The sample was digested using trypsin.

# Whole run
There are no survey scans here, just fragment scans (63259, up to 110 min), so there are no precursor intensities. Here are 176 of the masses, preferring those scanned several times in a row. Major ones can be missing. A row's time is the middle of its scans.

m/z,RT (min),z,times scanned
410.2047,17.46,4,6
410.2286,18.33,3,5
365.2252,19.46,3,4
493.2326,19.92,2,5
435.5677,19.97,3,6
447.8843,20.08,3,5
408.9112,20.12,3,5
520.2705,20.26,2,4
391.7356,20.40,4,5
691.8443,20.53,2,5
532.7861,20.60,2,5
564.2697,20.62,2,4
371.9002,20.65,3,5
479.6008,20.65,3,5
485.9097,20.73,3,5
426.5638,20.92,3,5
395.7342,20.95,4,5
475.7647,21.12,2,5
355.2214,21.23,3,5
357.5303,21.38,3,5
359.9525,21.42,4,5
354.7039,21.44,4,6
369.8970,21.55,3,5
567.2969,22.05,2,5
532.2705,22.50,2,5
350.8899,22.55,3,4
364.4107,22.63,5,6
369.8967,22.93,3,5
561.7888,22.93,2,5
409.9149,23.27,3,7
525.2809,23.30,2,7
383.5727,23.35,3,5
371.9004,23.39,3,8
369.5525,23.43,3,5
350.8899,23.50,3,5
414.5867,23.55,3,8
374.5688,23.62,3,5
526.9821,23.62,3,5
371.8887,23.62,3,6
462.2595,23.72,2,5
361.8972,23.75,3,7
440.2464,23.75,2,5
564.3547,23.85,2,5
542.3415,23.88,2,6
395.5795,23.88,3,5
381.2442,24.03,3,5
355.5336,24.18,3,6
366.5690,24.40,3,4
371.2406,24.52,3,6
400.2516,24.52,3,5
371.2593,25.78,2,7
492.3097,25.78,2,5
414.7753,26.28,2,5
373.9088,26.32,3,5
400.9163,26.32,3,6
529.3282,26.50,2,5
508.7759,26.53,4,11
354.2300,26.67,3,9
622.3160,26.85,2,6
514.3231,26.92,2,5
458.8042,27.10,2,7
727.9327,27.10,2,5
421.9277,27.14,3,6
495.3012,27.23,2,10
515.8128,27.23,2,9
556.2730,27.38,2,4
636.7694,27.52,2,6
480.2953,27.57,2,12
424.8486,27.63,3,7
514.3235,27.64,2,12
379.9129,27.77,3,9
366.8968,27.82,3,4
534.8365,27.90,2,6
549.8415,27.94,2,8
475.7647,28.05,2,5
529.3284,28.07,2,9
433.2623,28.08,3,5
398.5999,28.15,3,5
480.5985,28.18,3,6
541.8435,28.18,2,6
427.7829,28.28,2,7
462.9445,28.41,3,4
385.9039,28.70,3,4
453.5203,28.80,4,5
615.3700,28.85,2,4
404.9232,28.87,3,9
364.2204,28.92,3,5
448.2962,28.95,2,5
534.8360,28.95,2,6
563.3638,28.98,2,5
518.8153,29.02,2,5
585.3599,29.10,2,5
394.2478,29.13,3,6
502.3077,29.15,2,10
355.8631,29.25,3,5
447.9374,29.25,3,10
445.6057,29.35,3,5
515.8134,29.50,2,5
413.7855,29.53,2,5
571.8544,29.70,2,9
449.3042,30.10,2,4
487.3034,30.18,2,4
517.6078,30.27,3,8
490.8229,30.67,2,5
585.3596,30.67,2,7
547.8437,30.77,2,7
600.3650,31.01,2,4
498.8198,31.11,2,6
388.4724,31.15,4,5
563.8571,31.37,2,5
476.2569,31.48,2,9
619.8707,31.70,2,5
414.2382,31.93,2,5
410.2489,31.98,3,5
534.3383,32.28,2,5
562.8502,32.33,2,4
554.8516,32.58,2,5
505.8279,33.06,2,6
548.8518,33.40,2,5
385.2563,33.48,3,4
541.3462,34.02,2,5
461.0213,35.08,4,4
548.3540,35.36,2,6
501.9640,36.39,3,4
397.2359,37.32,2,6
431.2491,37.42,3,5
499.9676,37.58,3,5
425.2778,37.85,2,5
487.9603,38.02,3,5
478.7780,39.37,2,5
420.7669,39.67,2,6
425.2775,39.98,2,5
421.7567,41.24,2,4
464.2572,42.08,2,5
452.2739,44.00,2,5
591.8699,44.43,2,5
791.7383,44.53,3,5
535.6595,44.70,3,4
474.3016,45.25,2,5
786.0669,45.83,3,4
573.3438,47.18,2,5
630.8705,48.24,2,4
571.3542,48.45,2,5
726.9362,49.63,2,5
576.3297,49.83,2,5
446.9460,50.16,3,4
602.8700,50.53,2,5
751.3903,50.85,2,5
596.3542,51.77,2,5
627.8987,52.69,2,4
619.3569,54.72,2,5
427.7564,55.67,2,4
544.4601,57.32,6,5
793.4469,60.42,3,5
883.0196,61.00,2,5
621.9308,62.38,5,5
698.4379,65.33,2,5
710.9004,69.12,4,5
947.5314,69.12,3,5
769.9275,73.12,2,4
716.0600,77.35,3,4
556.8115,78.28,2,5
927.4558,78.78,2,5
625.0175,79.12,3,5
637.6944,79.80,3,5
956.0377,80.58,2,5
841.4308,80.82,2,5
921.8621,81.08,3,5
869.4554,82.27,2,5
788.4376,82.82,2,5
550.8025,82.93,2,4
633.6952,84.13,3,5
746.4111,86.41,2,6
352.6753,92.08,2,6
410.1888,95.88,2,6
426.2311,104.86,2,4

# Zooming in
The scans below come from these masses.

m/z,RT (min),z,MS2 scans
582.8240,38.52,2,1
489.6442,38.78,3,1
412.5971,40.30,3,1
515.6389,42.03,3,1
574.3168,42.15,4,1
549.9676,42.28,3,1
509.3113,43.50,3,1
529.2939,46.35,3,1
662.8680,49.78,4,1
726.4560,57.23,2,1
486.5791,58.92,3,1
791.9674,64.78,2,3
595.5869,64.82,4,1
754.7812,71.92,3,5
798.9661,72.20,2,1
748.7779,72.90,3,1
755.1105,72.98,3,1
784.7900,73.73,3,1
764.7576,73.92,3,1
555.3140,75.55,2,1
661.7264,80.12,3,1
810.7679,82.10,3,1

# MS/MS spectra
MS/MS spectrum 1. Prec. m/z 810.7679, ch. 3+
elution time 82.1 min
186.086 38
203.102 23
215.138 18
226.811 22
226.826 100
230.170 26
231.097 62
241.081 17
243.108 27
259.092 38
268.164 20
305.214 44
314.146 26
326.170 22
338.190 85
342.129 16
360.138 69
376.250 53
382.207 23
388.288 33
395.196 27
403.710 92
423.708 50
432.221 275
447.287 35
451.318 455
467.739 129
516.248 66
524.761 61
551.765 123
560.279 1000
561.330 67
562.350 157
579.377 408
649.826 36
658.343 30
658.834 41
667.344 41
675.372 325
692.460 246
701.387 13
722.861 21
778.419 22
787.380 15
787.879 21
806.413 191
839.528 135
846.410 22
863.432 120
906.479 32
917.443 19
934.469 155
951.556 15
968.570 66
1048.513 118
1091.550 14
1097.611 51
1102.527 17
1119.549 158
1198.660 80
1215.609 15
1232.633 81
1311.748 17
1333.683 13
Fragment ions:
y1+ +K[+304.2071]: 451.318
y2+ +Q: 579.377
y3+ +L: 692.460
y4+ +F: 839.528
y5+ +E: 968.570
y6+ +E: 1097.611
y7+ +T: 1198.660
y8+ +L: 1311.748
b1+ +[+304.2071]-A: 376.250
b2+ +A: 447.287
b3+ +N: 561.330
b4+ +N: 675.372
b5+ +M: 806.413
b6+ +G: 863.432
b7+ +A: 934.469
b8+ +N: 1048.513
b9+ +A: 1119.549
b10+ +L: 1232.633
b11+ +T: 1333.683
y2-NH3+: 562.350
b4-NH3+: 658.343
b6-NH3+: 846.410
b7-NH3+: 917.443
b9-NH3+: 1102.527
b10-NH3+: 1215.609
a5+: 778.419
a7+: 906.479
a9+: 1091.550
int AN: 186.086
int TE-CO: 203.102
int LT: 215.138
int TE: 231.097
int EE-H2O: 241.081
int GAN: 243.108
int EE: 259.092
int GANA: 314.146
int TEE-H2O: 342.129
int TEE: 360.138
whole tag: 305.214
Match: [+304.2071]-AANNMGANALTEEFLQK[+304.2071]
Confidence: 50%
Competing matches: [+304.2071]-AANNMGANAITEEFLQK[+304.2071] - 50%

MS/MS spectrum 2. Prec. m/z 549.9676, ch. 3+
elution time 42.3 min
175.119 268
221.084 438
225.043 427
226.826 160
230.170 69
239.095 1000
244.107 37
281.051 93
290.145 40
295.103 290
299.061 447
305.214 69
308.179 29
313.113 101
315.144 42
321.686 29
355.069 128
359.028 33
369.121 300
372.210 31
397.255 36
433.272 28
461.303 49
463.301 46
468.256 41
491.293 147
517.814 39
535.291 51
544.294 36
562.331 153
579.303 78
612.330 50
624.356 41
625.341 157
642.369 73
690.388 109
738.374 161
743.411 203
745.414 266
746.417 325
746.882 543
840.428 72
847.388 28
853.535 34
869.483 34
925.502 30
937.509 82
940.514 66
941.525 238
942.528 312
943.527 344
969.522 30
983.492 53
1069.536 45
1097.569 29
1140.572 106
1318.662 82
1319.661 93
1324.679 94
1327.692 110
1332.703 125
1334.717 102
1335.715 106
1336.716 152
Fragment ions:
y1+ +R: 175.119
y2+ +D: 290.145
y5+ +PVR: 642.369
y5++: 321.686
y6+ +T: 743.411
y6++: 372.210
y10++: 579.303
b1+ +[+304.2071]-W: 491.293
b2+ +A: 562.331
b3+ +Q: 690.388
y5-H2O+: 624.356
y5-NH3+: 625.341
y7-NH3+: 840.428
y9-NH3+: 1069.536
y10-NH3+: 1140.572
a1+: 463.301
prec-NH3+++: 544.294
whole tag: 305.214
Match: [+304.2071]-WAQTNTPVRDR
Confidence: 99%

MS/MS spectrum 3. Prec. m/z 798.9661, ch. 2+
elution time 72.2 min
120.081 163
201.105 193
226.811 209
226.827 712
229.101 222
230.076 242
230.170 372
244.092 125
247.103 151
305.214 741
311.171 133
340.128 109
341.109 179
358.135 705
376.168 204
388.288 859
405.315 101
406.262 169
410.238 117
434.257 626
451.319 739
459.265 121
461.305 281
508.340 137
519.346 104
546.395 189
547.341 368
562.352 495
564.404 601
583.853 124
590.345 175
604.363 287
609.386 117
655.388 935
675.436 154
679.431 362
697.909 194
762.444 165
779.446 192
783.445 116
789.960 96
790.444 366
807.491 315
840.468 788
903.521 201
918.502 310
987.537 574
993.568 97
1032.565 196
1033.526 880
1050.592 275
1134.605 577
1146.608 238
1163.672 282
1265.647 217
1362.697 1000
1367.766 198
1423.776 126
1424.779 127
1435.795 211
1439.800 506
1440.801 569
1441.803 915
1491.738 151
Fragment ions:
y1+ +K[+304.2071]: 451.319
y2+ +I: 564.404
y3+ +D: 679.431
y4+ +Q: 807.491
y5+ +W: 993.568
y6+ +G: 1050.592
y7+ +L: 1163.672
b1+ +[+304.2071]-E: 434.257
b2+ +L: 547.341
b3+ +G: 604.363
b4+ +W: 790.444
b5+ +Q: 918.502
b6+ +D: 1033.526
b7+ +I: 1146.608
y2-H2O+: 546.395
a1+: 406.262
a2+: 519.346
a4+: 762.444
prec-H2O++: 789.960
whole tag: 305.214
Match: [+304.2071]-ELGWQDIK[+304.2071]
Confidence: 99%

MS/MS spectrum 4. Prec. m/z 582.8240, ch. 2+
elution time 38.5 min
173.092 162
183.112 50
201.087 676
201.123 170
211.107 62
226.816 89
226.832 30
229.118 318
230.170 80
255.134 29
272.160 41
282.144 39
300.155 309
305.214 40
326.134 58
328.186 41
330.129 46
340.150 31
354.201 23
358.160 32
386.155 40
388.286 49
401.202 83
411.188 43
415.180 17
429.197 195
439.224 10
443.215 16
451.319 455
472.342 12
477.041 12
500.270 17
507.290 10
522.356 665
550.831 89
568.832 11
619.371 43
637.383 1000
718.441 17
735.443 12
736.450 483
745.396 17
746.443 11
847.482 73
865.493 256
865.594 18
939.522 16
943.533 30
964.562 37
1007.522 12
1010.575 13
Fragment ions:
y1+ +K[+304.2071]: 451.319
y2+ +A: 522.356
y3+ +D: 637.383
y4+ +V: 736.450
y5+ +E: 865.493
y6+ +V: 964.562
b2+ +AE: 201.087
b3+ +V: 300.155
b4+ +E: 429.197
y3-H2O+: 619.371
y4-H2O+: 718.441
y5-H2O+: 847.482
b3-H2O+: 282.144
b4-H2O+: 411.188
a2+: 173.092
a3+: 272.160
a4+: 401.202
int EV-CO: 201.123
int EV-H2O: 211.107
int EV: 229.118
int VEV: 328.186
int EVE-H2O: 340.150
int EVE: 358.160
int EVDA: 415.180
int VEVD: 443.215
whole tag: 305.214
Match: AEVEVDAK[+304.2071]
Confidence: 99%

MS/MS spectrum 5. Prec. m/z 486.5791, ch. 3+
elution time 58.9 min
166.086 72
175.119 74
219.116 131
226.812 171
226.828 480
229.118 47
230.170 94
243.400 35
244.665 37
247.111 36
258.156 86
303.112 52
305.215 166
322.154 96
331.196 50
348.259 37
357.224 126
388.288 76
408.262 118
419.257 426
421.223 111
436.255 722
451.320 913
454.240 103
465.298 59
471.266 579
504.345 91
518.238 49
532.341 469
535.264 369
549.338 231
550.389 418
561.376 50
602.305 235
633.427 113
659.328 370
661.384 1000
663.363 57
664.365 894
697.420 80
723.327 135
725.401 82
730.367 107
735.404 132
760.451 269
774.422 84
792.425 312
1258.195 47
Fragment ions:
y1+ +R: 175.119
y2+ +M[+15.9949]: 322.154
y3+ +V: 421.223
y4+ +N: 535.264
y6+ +GM: 723.327
b1+ +[+304.2071]-M: 436.255
b2+ +L: 549.338
b3+ +D: 664.365
b4+ +A: 735.404
b5+ +G: 792.425
y2-CH4SO+: 258.156
y3-CH4SO+: 357.224
y4-CH4SO+: 471.266
y4-NH3+: 518.238
y5-CH4SO+: 602.305
y6-CH4SO+: 659.328
y7-CH4SO+: 730.367
a1+: 408.262
int GMN: 303.112
whole tag: 305.215
Match: [+304.2071]-MLDAGMNVM[+15.9949]R
Confidence: 99%

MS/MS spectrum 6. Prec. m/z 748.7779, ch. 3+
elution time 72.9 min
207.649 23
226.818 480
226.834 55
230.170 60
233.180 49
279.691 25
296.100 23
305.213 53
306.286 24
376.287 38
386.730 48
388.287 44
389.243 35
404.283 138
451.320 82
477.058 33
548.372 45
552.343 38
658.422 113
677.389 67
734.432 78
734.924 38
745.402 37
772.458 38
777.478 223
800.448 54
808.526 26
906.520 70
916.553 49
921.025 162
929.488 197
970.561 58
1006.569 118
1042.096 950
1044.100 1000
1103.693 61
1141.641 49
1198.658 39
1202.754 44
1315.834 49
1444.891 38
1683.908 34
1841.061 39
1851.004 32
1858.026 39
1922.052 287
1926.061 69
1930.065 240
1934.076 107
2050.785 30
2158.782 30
Fragment ions:
y1+ +K[+304.2071]: 451.320
y4+ +PTQ: 777.478
y4++: 389.243
y7+ +GIR: 1103.693
y7++: 552.343
y8+ +V: 1202.754
y9+ +I: 1315.834
y9++: 658.422
y10+ +E: 1444.891
y14++: 921.025
b1+ +[+304.2071]-V: 404.283
b5+: 800.448
b6+ +E: 929.488
b8+ +IV: 1141.641
b9+ +G: 1198.658
b11++ +IR: 734.432
y5-NH3+: 916.553
a1+: 376.287
whole tag: 305.213
Match: [+304.2071]-VGD[-18.0106]EIEIVGIRPTQK[+304.2071]
Confidence: 60%
Competing matches: [+304.2071]-VGDE[-18.0106]IEIVGIRPTQK[+304.2071] - 25%

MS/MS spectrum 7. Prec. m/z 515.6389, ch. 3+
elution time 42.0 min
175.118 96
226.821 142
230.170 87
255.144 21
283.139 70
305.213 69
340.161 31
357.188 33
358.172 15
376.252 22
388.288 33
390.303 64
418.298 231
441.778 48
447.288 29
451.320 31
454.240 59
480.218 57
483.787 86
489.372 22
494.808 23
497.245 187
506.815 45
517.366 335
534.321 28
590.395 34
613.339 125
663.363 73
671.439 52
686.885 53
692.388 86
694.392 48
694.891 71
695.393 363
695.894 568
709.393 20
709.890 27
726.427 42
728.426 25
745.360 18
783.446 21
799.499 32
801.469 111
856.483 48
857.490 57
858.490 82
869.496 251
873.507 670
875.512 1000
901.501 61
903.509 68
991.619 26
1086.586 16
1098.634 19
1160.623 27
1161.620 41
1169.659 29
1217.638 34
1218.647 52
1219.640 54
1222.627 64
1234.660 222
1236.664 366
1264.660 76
Fragment ions:
y1+ +R: 175.118
y4++ +FQK[+304.2071]: 441.778
y7+ +ASE: 1169.659
b1+ +[+304.2071]-A: 376.252
b2+ +A: 447.288
b3+ +S: 534.321
b4+ +E: 663.363
y2-NH3+: 590.395
whole tag: 305.213
Match: [+304.2071]-AASEFQK[+304.2071]R
Confidence: 90%

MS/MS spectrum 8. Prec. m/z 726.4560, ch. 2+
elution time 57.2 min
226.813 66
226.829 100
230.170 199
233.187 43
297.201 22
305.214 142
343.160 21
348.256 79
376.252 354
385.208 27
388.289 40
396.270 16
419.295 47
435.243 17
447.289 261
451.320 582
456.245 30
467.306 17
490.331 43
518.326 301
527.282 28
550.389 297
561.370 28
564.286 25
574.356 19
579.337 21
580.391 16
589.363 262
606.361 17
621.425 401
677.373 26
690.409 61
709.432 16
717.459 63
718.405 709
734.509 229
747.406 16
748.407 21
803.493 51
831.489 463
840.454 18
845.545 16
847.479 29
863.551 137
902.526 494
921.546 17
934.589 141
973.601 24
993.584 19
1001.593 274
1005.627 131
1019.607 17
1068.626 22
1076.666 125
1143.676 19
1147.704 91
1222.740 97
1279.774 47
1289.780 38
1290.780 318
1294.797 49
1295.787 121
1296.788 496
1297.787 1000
Fragment ions:
y1+ +K[+304.2071]: 451.320
y2+ +V: 550.389
y3+ +A: 621.425
y4+ +I: 734.509
y5+ +E: 863.551
y6+ +A: 934.589
y7+ +A: 1005.627
y8+ +A: 1076.666
b1+ +[+304.2071]-A: 376.252
b2+ +A: 447.289
b3+ +A: 518.326
b4+ +A: 589.363
b5+ +E: 718.405
b6+ +I: 831.489
b7+ +A: 902.526
b8+ +V: 1001.593
y5-H2O+: 845.545
a1+: 348.256
a2+: 419.295
a3+: 490.331
a4+: 561.370
a5+: 690.409
a6+: 803.493
a8+: 973.601
prec-H2O++: 717.459
int AAAE: 343.160
int AAEI: 385.208
whole tag: 305.214
Match: [+304.2071]-AAAAEIAVK[+304.2071]
Confidence: 99%

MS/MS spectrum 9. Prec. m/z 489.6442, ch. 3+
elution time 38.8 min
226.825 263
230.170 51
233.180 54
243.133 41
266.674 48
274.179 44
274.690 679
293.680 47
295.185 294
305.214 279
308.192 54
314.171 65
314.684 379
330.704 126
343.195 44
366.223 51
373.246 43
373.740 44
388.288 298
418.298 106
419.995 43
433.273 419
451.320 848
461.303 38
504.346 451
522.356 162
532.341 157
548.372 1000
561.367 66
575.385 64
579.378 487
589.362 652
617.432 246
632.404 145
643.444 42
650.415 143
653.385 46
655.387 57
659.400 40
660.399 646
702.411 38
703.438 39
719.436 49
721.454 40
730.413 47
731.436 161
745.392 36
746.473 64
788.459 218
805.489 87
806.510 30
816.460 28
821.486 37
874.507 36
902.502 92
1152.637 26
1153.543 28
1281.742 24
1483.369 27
Fragment ions:
y1+ +K[+304.2071]: 451.320
y2+ +A: 522.356
y3+ +G: 579.378
y4+ +A: 650.415
y5+ +A: 721.454
b2+ +K[+304.2071]A: 504.346
b3+ +L: 617.432
b4+ +E: 746.473
b4++: 373.740
y3-H2O+: 561.367
y4-H2O+: 632.404
int ALE: 314.171
whole tag: 305.214
Match: K[+304.2071]ALEAAGAK[+304.2071]
Confidence: 95%

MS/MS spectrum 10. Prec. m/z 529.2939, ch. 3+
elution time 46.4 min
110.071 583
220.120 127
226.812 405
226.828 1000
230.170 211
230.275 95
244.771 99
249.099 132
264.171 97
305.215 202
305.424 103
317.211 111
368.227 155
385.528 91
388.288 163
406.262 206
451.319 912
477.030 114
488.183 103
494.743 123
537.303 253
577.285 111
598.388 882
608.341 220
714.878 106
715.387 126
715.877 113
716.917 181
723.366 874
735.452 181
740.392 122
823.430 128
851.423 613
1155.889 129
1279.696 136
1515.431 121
Fragment ions:
y1+ +K[+304.2071]: 451.319
y2+ +F: 598.388
y3+ +H: 735.452
y3++: 368.227
b1+ +[+304.2071]-T: 406.262
b2+ +M: 537.303
b3+ +A: 608.341
b4+ +D: 723.366
b5+ +Q: 851.423
b6++ +H: 494.743
a5+: 823.430
H immonium: 110.071
whole tag: 305.215
Match: [+304.2071]-TMADQHFK[+304.2071]
Confidence: 99%

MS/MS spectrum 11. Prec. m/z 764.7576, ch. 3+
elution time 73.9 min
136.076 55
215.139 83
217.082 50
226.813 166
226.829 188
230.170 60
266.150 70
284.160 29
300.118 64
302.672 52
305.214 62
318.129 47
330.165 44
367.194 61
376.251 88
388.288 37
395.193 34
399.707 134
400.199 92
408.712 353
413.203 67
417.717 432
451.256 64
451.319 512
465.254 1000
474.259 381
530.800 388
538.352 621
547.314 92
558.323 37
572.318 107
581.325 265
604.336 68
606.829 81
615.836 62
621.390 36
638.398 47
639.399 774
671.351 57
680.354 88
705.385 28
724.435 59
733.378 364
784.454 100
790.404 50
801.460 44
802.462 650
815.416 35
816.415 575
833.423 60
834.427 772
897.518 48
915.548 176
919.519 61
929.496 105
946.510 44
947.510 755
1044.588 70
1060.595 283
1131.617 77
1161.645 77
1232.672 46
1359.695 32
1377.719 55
Fragment ions:
y1+ +K[+304.2071]: 451.319
y2+ +S: 538.352
y3+ +T: 639.399
y4+ +Y: 802.462
y5+ +L: 915.548
y6+ +E: 1044.588
y7+ +S: 1131.617
y8+ +T: 1232.672
b1+ +[+304.2071]-A: 376.251
b3+ +GN: 547.314
b4+ +G: 604.336
b5+ +E: 733.378
b6+ +T: 834.427
b7+ +I: 947.510
b8+ +L: 1060.595
b9+ +T: 1161.645
b11+ +SE: 1377.719
y3-H2O+: 621.390
y4-H2O+: 784.454
b6-H2O+: 816.415
b7-H2O+: 929.496
b11-H2O+: 1359.695
a5+: 705.385
a7+: 919.519
int TI: 215.139
int SE: 217.082
int TSE-H2O: 300.118
int TSE: 318.129
int SEL: 330.165
Y immonium: 136.076
whole tag: 305.214
Match: [+304.2071]-AGNGETILTSELYTSK[+304.2071]
Confidence: 99%

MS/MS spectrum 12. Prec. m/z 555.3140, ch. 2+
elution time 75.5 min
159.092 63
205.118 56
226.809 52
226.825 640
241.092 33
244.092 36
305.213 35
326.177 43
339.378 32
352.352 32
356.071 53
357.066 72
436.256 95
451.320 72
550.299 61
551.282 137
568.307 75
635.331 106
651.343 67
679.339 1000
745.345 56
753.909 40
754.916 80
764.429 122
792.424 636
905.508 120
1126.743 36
Fragment ions:
y2+ +VS: 205.118
b1+ +[+304.2071]-M: 436.256
b2+ +N[+0.9840]: 551.282
b3+ +Q: 679.339
b4+ +L: 792.424
b5+ +L: 905.508
a3+: 651.343
a4+: 764.429
int N[+0.9840]Q: 244.092
whole tag: 305.213
Match: [+304.2071]-MN[+0.9840]QLLVS
Confidence: 80%
Competing matches: [+304.2071]-MNQ[+0.9840]LLVS - 15%

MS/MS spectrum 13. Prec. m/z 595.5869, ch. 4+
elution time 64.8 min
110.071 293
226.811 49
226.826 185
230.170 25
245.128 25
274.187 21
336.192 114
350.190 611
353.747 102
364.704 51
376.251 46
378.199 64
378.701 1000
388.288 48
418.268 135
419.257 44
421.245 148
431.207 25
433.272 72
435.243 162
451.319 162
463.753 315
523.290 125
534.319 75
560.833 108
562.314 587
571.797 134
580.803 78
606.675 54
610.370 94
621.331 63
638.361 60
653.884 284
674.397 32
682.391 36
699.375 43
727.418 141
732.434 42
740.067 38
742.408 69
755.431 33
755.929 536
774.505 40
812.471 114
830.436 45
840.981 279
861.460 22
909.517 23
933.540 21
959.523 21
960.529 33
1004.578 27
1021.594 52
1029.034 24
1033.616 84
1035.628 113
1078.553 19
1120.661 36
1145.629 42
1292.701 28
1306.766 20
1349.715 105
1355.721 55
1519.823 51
Fragment ions:
y1+ +K[+304.2071]: 451.319
y3++ +VR: 353.747
y4++ +E: 418.268
y6+ +AD: 1021.594
y7+ +V: 1120.661
y7++: 560.833
y8++ +V: 610.370
y9+ +S: 1306.766
y9++: 653.884
y10++ +F: 727.418
y11++ +G: 755.929
y12++ +L: 812.471
y13++ +G: 840.981
y14++ +H: 909.517
y14+++: 606.675
b1+ +[+304.2071]-A: 376.251
b2+ +G: 433.272
b3+ +E: 562.314
b4+ +H: 699.375
b4++: 350.190
b5++ +G: 378.701
b6++ +L: 435.243
b7++ +G: 463.753
b9++ +FS: 580.803
b9-H2O++: 571.797
b10-H2O++: 621.331
a3+: 534.319
H immonium: 110.071
Match: [+304.2071]-AGEHGLGFSVVADEVRK[+304.2071]
Confidence: 99%

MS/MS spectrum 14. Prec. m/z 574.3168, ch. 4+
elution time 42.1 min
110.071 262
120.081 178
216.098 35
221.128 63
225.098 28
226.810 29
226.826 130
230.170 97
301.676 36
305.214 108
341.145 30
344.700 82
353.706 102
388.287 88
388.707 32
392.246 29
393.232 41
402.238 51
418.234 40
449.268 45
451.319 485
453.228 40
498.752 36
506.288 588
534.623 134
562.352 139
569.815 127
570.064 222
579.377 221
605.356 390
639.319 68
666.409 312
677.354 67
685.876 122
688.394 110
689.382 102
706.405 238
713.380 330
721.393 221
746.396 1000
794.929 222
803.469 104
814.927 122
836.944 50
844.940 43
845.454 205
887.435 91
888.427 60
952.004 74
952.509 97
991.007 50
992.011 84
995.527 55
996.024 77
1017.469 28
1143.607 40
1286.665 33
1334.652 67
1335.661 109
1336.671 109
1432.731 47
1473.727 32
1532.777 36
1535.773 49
Fragment ions:
y1+ +K[+304.2071]: 451.319
y2+ +Q: 579.377
y3+ +S: 666.409
y4+ +H: 803.469
y4++: 402.238
y7+ +PQD: 1143.607
y9++ +AR: 685.876
y10++ +A: 721.393
y11++ +F: 794.929
y12++ +T: 845.454
y15++ +GGV: 952.004
b1+ +[+304.2071]-S: 392.246
b2+ +G: 449.268
b3+ +G: 506.288
b4+ +V: 605.356
b5+ +T: 706.405
b12++: 746.396
b13++ +H: 814.927
y2-NH3+: 562.352
y4-H2O++: 393.232
y12-NH3++: 836.944
b5-H2O+: 688.394
prec-H2O++++: 569.815
prec-NH3++++: 570.064
int SQ: 216.098
int HS: 225.098
int PQD: 341.145
H immonium: 110.071
F immonium: 120.081
whole tag: 305.214
y15++ M+1: 952.509
Match: [+304.2071]-SGGVTFAARPQDHSQK[+304.2071]
Confidence: 99%

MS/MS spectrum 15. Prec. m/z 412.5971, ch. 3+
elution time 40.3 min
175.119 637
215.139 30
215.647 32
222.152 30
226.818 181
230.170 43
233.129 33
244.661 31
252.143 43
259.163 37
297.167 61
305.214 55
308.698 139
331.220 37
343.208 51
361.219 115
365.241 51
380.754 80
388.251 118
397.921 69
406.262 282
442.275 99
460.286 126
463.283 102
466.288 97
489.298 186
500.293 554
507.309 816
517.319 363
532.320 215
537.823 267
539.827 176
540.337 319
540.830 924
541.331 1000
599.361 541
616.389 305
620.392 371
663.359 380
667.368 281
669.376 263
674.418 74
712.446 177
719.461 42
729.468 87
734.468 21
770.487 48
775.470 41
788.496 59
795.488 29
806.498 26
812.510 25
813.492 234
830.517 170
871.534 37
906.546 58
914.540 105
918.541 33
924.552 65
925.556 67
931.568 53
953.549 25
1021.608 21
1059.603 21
Fragment ions:
y1+ +R: 175.119
y2+ +R: 331.220
y3++ +V: 215.647
y4+ +S: 517.319
y4++: 259.163
y5+ +V: 616.389
y5++: 308.698
y6+ +I: 729.468
y6++: 365.241
y7+ +T: 830.517
b1+ +[+304.2071]-T: 406.262
b2+ +T: 507.309
b3+ +I: 620.392
b4+ +V: 719.461
b5+ +S: 806.498
y4-NH3+: 500.293
y5-NH3+: 599.361
y6-NH3+: 712.446
y7-H2O+: 812.510
y7-NH3+: 813.492
b2-H2O+: 489.298
int TI: 215.139
int SVR: 343.208
int VSVR: 442.275
whole tag: 305.214
Match: [+304.2071]-TTIVSVRR
Confidence: 99%

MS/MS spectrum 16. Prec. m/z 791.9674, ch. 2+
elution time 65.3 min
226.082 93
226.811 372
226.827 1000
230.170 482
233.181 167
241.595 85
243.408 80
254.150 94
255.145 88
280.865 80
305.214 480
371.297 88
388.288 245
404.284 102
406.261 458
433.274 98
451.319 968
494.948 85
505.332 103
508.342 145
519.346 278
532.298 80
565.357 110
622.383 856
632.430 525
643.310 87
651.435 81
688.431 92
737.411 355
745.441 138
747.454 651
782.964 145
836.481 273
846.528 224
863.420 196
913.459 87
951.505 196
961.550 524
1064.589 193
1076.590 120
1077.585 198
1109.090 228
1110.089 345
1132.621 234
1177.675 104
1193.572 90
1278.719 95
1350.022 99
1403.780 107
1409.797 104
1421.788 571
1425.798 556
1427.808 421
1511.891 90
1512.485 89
Fragment ions:
y1+ +K[+304.2071]: 451.319
y2+ +N: 565.357
y3+ +G: 622.383
y4+ +N[+0.9840]: 737.411
y5+ +V: 836.481
y6+ +D: 951.505
y7+ +L: 1064.589
y8+ +L: 1177.675
b1+ +[+304.2071]-T: 406.261
b2+ +L: 519.346
b3+ +L: 632.430
b4+ +D: 747.454
b5+ +V: 846.528
b6+ +N[+0.9840]: 961.550
b8+ +GN: 1132.621
prec-H2O++: 782.964
whole tag: 305.214
Match: [+304.2071]-TLLDVN[+0.9840]GNK[+304.2071]
Confidence: 99%

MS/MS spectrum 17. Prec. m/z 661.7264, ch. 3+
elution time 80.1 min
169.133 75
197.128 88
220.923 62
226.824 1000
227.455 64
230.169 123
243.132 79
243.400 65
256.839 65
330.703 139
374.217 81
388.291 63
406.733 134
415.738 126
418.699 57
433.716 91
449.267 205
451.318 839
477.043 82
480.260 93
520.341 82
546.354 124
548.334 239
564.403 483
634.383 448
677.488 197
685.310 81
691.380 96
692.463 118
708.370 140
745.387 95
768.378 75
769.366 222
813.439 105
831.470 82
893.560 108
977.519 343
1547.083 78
Fragment ions:
y1+ +K[+304.2071]: 451.318
y2+ +I: 564.403
y3+ +L: 677.488
y5+ +SE: 893.560
b2+ +[+304.2071]-QL: 546.354
b6+: 977.519
Match: [+304.2071]-QLNSTEISELIK[+304.2071]
Confidence: 99%

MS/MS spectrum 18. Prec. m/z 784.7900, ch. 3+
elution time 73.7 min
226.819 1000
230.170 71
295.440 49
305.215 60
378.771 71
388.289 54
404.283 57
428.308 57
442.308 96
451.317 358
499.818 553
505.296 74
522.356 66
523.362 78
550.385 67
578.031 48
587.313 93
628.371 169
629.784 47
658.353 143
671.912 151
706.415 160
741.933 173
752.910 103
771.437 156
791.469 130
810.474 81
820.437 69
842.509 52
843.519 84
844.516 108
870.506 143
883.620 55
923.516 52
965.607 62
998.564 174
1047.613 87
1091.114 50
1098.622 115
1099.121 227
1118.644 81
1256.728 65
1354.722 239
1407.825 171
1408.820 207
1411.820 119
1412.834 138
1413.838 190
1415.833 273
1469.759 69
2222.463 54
Fragment ions:
y5+: 587.313
y6+ +A: 658.353
y7+ +I: 771.437
y8+ +V: 870.506
y10+ +GA: 998.564
y14+: 1354.722
y15+ +N[+0.9840]: 1469.759
b5++: 442.308
b6++ +N[+0.9840]: 499.818
b9++ +GAE: 628.371
b11+ +VG: 1411.820
b11++: 706.415
b12++ +A: 741.933
b13++ +V: 791.469
whole tag: 305.215
b11+ M+1: 1412.834
b11+ M+2: 1413.838
Match: [+304.2071]-RPILVN[+0.9840]GAEVGAVIASPVER
Confidence: 90%

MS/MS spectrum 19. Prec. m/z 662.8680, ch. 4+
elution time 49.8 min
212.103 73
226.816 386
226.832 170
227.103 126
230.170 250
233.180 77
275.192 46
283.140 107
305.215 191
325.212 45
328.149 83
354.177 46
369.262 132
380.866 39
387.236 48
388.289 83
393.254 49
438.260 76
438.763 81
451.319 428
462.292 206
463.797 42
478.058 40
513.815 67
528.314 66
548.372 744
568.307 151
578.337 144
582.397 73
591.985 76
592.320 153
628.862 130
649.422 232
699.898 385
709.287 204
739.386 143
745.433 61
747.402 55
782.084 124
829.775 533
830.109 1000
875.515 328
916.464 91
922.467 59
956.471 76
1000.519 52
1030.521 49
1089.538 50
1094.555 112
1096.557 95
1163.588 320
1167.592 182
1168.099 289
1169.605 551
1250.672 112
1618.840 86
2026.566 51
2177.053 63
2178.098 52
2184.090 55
Fragment ions: none made
Match: unknown

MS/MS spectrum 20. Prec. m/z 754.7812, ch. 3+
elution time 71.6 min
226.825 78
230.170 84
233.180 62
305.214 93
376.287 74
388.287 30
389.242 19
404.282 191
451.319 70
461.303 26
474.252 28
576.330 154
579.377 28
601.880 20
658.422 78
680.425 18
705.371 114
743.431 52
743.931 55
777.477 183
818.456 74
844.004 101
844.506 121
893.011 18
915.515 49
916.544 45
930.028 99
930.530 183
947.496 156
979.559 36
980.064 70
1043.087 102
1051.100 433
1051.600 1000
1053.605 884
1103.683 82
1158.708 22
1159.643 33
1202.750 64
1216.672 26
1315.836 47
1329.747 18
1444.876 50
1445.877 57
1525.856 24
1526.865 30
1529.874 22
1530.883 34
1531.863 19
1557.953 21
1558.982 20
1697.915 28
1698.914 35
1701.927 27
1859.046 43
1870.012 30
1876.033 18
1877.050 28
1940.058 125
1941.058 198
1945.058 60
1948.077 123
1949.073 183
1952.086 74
Fragment ions:
y1+ +K[+304.2071]: 451.319
y2+ +Q: 579.377
y3+ +T: 680.425
y4+ +P: 777.477
y4++: 389.242
y7+ +GIR: 1103.683
y8+ +V: 1202.750
y8++: 601.880
y9+ +I: 1315.836
y9++: 658.422
y10+ +E: 1444.876
y11+ +I: 1557.953
y12++ +E: 844.004
y14+ +GD: 1859.046
y14++: 930.028
b1+ +[+304.2071]-V: 404.282
b2+ +G: 461.303
b3+ +D: 576.330
b4+ +E: 705.371
b5+ +I: 818.456
b6+ +E: 947.496
b8+ +IV: 1159.643
b9+ +G: 1216.672
b10+ +I: 1329.747
b11++ +R: 743.431
y5-NH3+: 916.544
y13-NH3++: 893.011
a1+: 376.287
whole tag: 305.214
b11++ M+1: 743.931
y12++ M+1: 844.506
y14++ M+1: 930.530
y10+ M+1: 1445.877
Match: [+304.2071]-VGDEIEIVGIRPTQK[+304.2071]
Confidence: 99%

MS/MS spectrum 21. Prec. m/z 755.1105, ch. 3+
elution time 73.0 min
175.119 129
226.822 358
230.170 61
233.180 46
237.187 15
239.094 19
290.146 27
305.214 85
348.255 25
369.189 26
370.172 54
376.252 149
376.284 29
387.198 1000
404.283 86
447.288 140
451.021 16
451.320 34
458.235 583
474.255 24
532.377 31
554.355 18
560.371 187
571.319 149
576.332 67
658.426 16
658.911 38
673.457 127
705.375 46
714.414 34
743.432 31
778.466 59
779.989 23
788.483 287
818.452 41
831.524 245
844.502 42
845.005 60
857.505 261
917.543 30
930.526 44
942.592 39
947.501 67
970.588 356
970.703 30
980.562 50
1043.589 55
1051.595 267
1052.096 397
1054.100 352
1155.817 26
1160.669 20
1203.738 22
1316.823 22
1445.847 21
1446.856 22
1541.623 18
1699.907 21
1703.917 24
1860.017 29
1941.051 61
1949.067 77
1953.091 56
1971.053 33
Compared with scan 20, this peptide measures about 0.99 Da heavier. Shared peaks include that scan's b1+, b3+, b4+, b5+, b6+, b11++ and y1+. Shifted by that mass, divided by the ion's charge: that scan's y4+ to 778.466, y8+ to 1203.738, y9+ to 1316.823, y9++ to 658.911, y10+ to 1445.847.
Fragment ions:
y1+ +K[+304.2071]: 451.320
y4+ +PTQ[+0.9840]: 778.466
y8+: 1203.738
y9+ +I: 1316.823
y9++: 658.911
y10+ +E: 1445.847
y11++ +I: 779.989
y12++ +E: 844.502
y14++ +GD: 930.526
b1+ +[+304.2071]-V: 404.283
b3+ +GD: 576.332
b4+ +E: 705.375
b5+ +I: 818.452
b6+ +E: 947.501
b11++: 743.432
y5-NH3+: 917.543
a1+: 376.284
whole tag: 305.214
y12++ M+1: 845.005
y10+ M+1: 1446.856
Match: [+304.2071]-VGDEIEIVGIRPTQ[+0.9840]K[+304.2071]
Confidence: 85%

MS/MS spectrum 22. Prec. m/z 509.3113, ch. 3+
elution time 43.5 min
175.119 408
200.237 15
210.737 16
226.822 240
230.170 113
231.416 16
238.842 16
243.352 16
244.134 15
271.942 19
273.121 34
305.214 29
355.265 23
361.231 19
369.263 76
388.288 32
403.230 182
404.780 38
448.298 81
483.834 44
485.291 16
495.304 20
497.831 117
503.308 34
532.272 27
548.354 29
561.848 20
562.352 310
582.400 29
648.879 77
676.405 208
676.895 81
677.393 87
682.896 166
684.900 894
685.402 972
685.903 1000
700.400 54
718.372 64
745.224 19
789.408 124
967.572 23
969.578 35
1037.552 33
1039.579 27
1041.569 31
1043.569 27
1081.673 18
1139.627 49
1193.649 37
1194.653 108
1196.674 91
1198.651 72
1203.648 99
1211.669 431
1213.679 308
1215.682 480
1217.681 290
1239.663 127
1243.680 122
Fragment ions:
y1+ +R: 175.119
y3+ +ID: 403.230
y4+ +E: 532.272
y6+ +SV: 718.372
y7+ +A: 789.408
b1++ +[+304.2071]-K[+304.2071]: 369.263
b2++ +A: 404.780
b3++ +S: 448.298
b4++ +V: 497.831
b5++ +E: 562.352
b7++ +ID: 676.405
y2-NH3+: 273.121
prec-H2O+++: 503.308
whole tag: 305.214
Match: [+304.2071]-K[+304.2071]ASVEIDR
Confidence: 99%

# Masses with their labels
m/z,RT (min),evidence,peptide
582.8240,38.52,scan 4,AEVEVDAK[+304.2071]
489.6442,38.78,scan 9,K[+304.2071]ALEAAGAK[+304.2071]
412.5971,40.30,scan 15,[+304.2071]-TTIVSVRR
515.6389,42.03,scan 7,[+304.2071]-AASEFQK[+304.2071]R
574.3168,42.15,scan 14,[+304.2071]-SGGVTFAARPQDHSQK[+304.2071]
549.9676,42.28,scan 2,[+304.2071]-WAQTNTPVRDR
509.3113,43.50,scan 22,[+304.2071]-K[+304.2071]ASVEIDR
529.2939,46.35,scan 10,[+304.2071]-TMADQHFK[+304.2071]
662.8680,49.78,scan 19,unknown
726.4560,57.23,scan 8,[+304.2071]-AAAAEIAVK[+304.2071]
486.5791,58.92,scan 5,[+304.2071]-MLDAGMNVM[+15.9949]R
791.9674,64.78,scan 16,[+304.2071]-TLLDVN[+0.9840]GNK[+304.2071]
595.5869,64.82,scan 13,[+304.2071]-AGEHGLGFSVVADEVRK[+304.2071]
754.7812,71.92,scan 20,[+304.2071]-VGDEIEIVGIRPTQK[+304.2071]
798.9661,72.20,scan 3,[+304.2071]-ELGWQDIK[+304.2071]
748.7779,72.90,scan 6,[+304.2071]-VGD[-18.0106]EIEIVGIRPTQK[+304.2071] (site uncertain)
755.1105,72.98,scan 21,[+304.2071]-VGDEIEIVGIRPTQ[+0.9840]K[+304.2071]
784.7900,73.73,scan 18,[+304.2071]-RPILVN[+0.9840]GAEVGAVIASPVER
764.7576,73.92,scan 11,[+304.2071]-AGNGETILTSELYTSK[+304.2071]
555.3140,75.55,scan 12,[+304.2071]-MN[+0.9840]QLLVS (site uncertain)
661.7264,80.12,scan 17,[+304.2071]-QLNSTEISELIK[+304.2071]
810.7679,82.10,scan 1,[+304.2071]-AANNMGANALTEEFLQK[+304.2071] (I or L uncertain)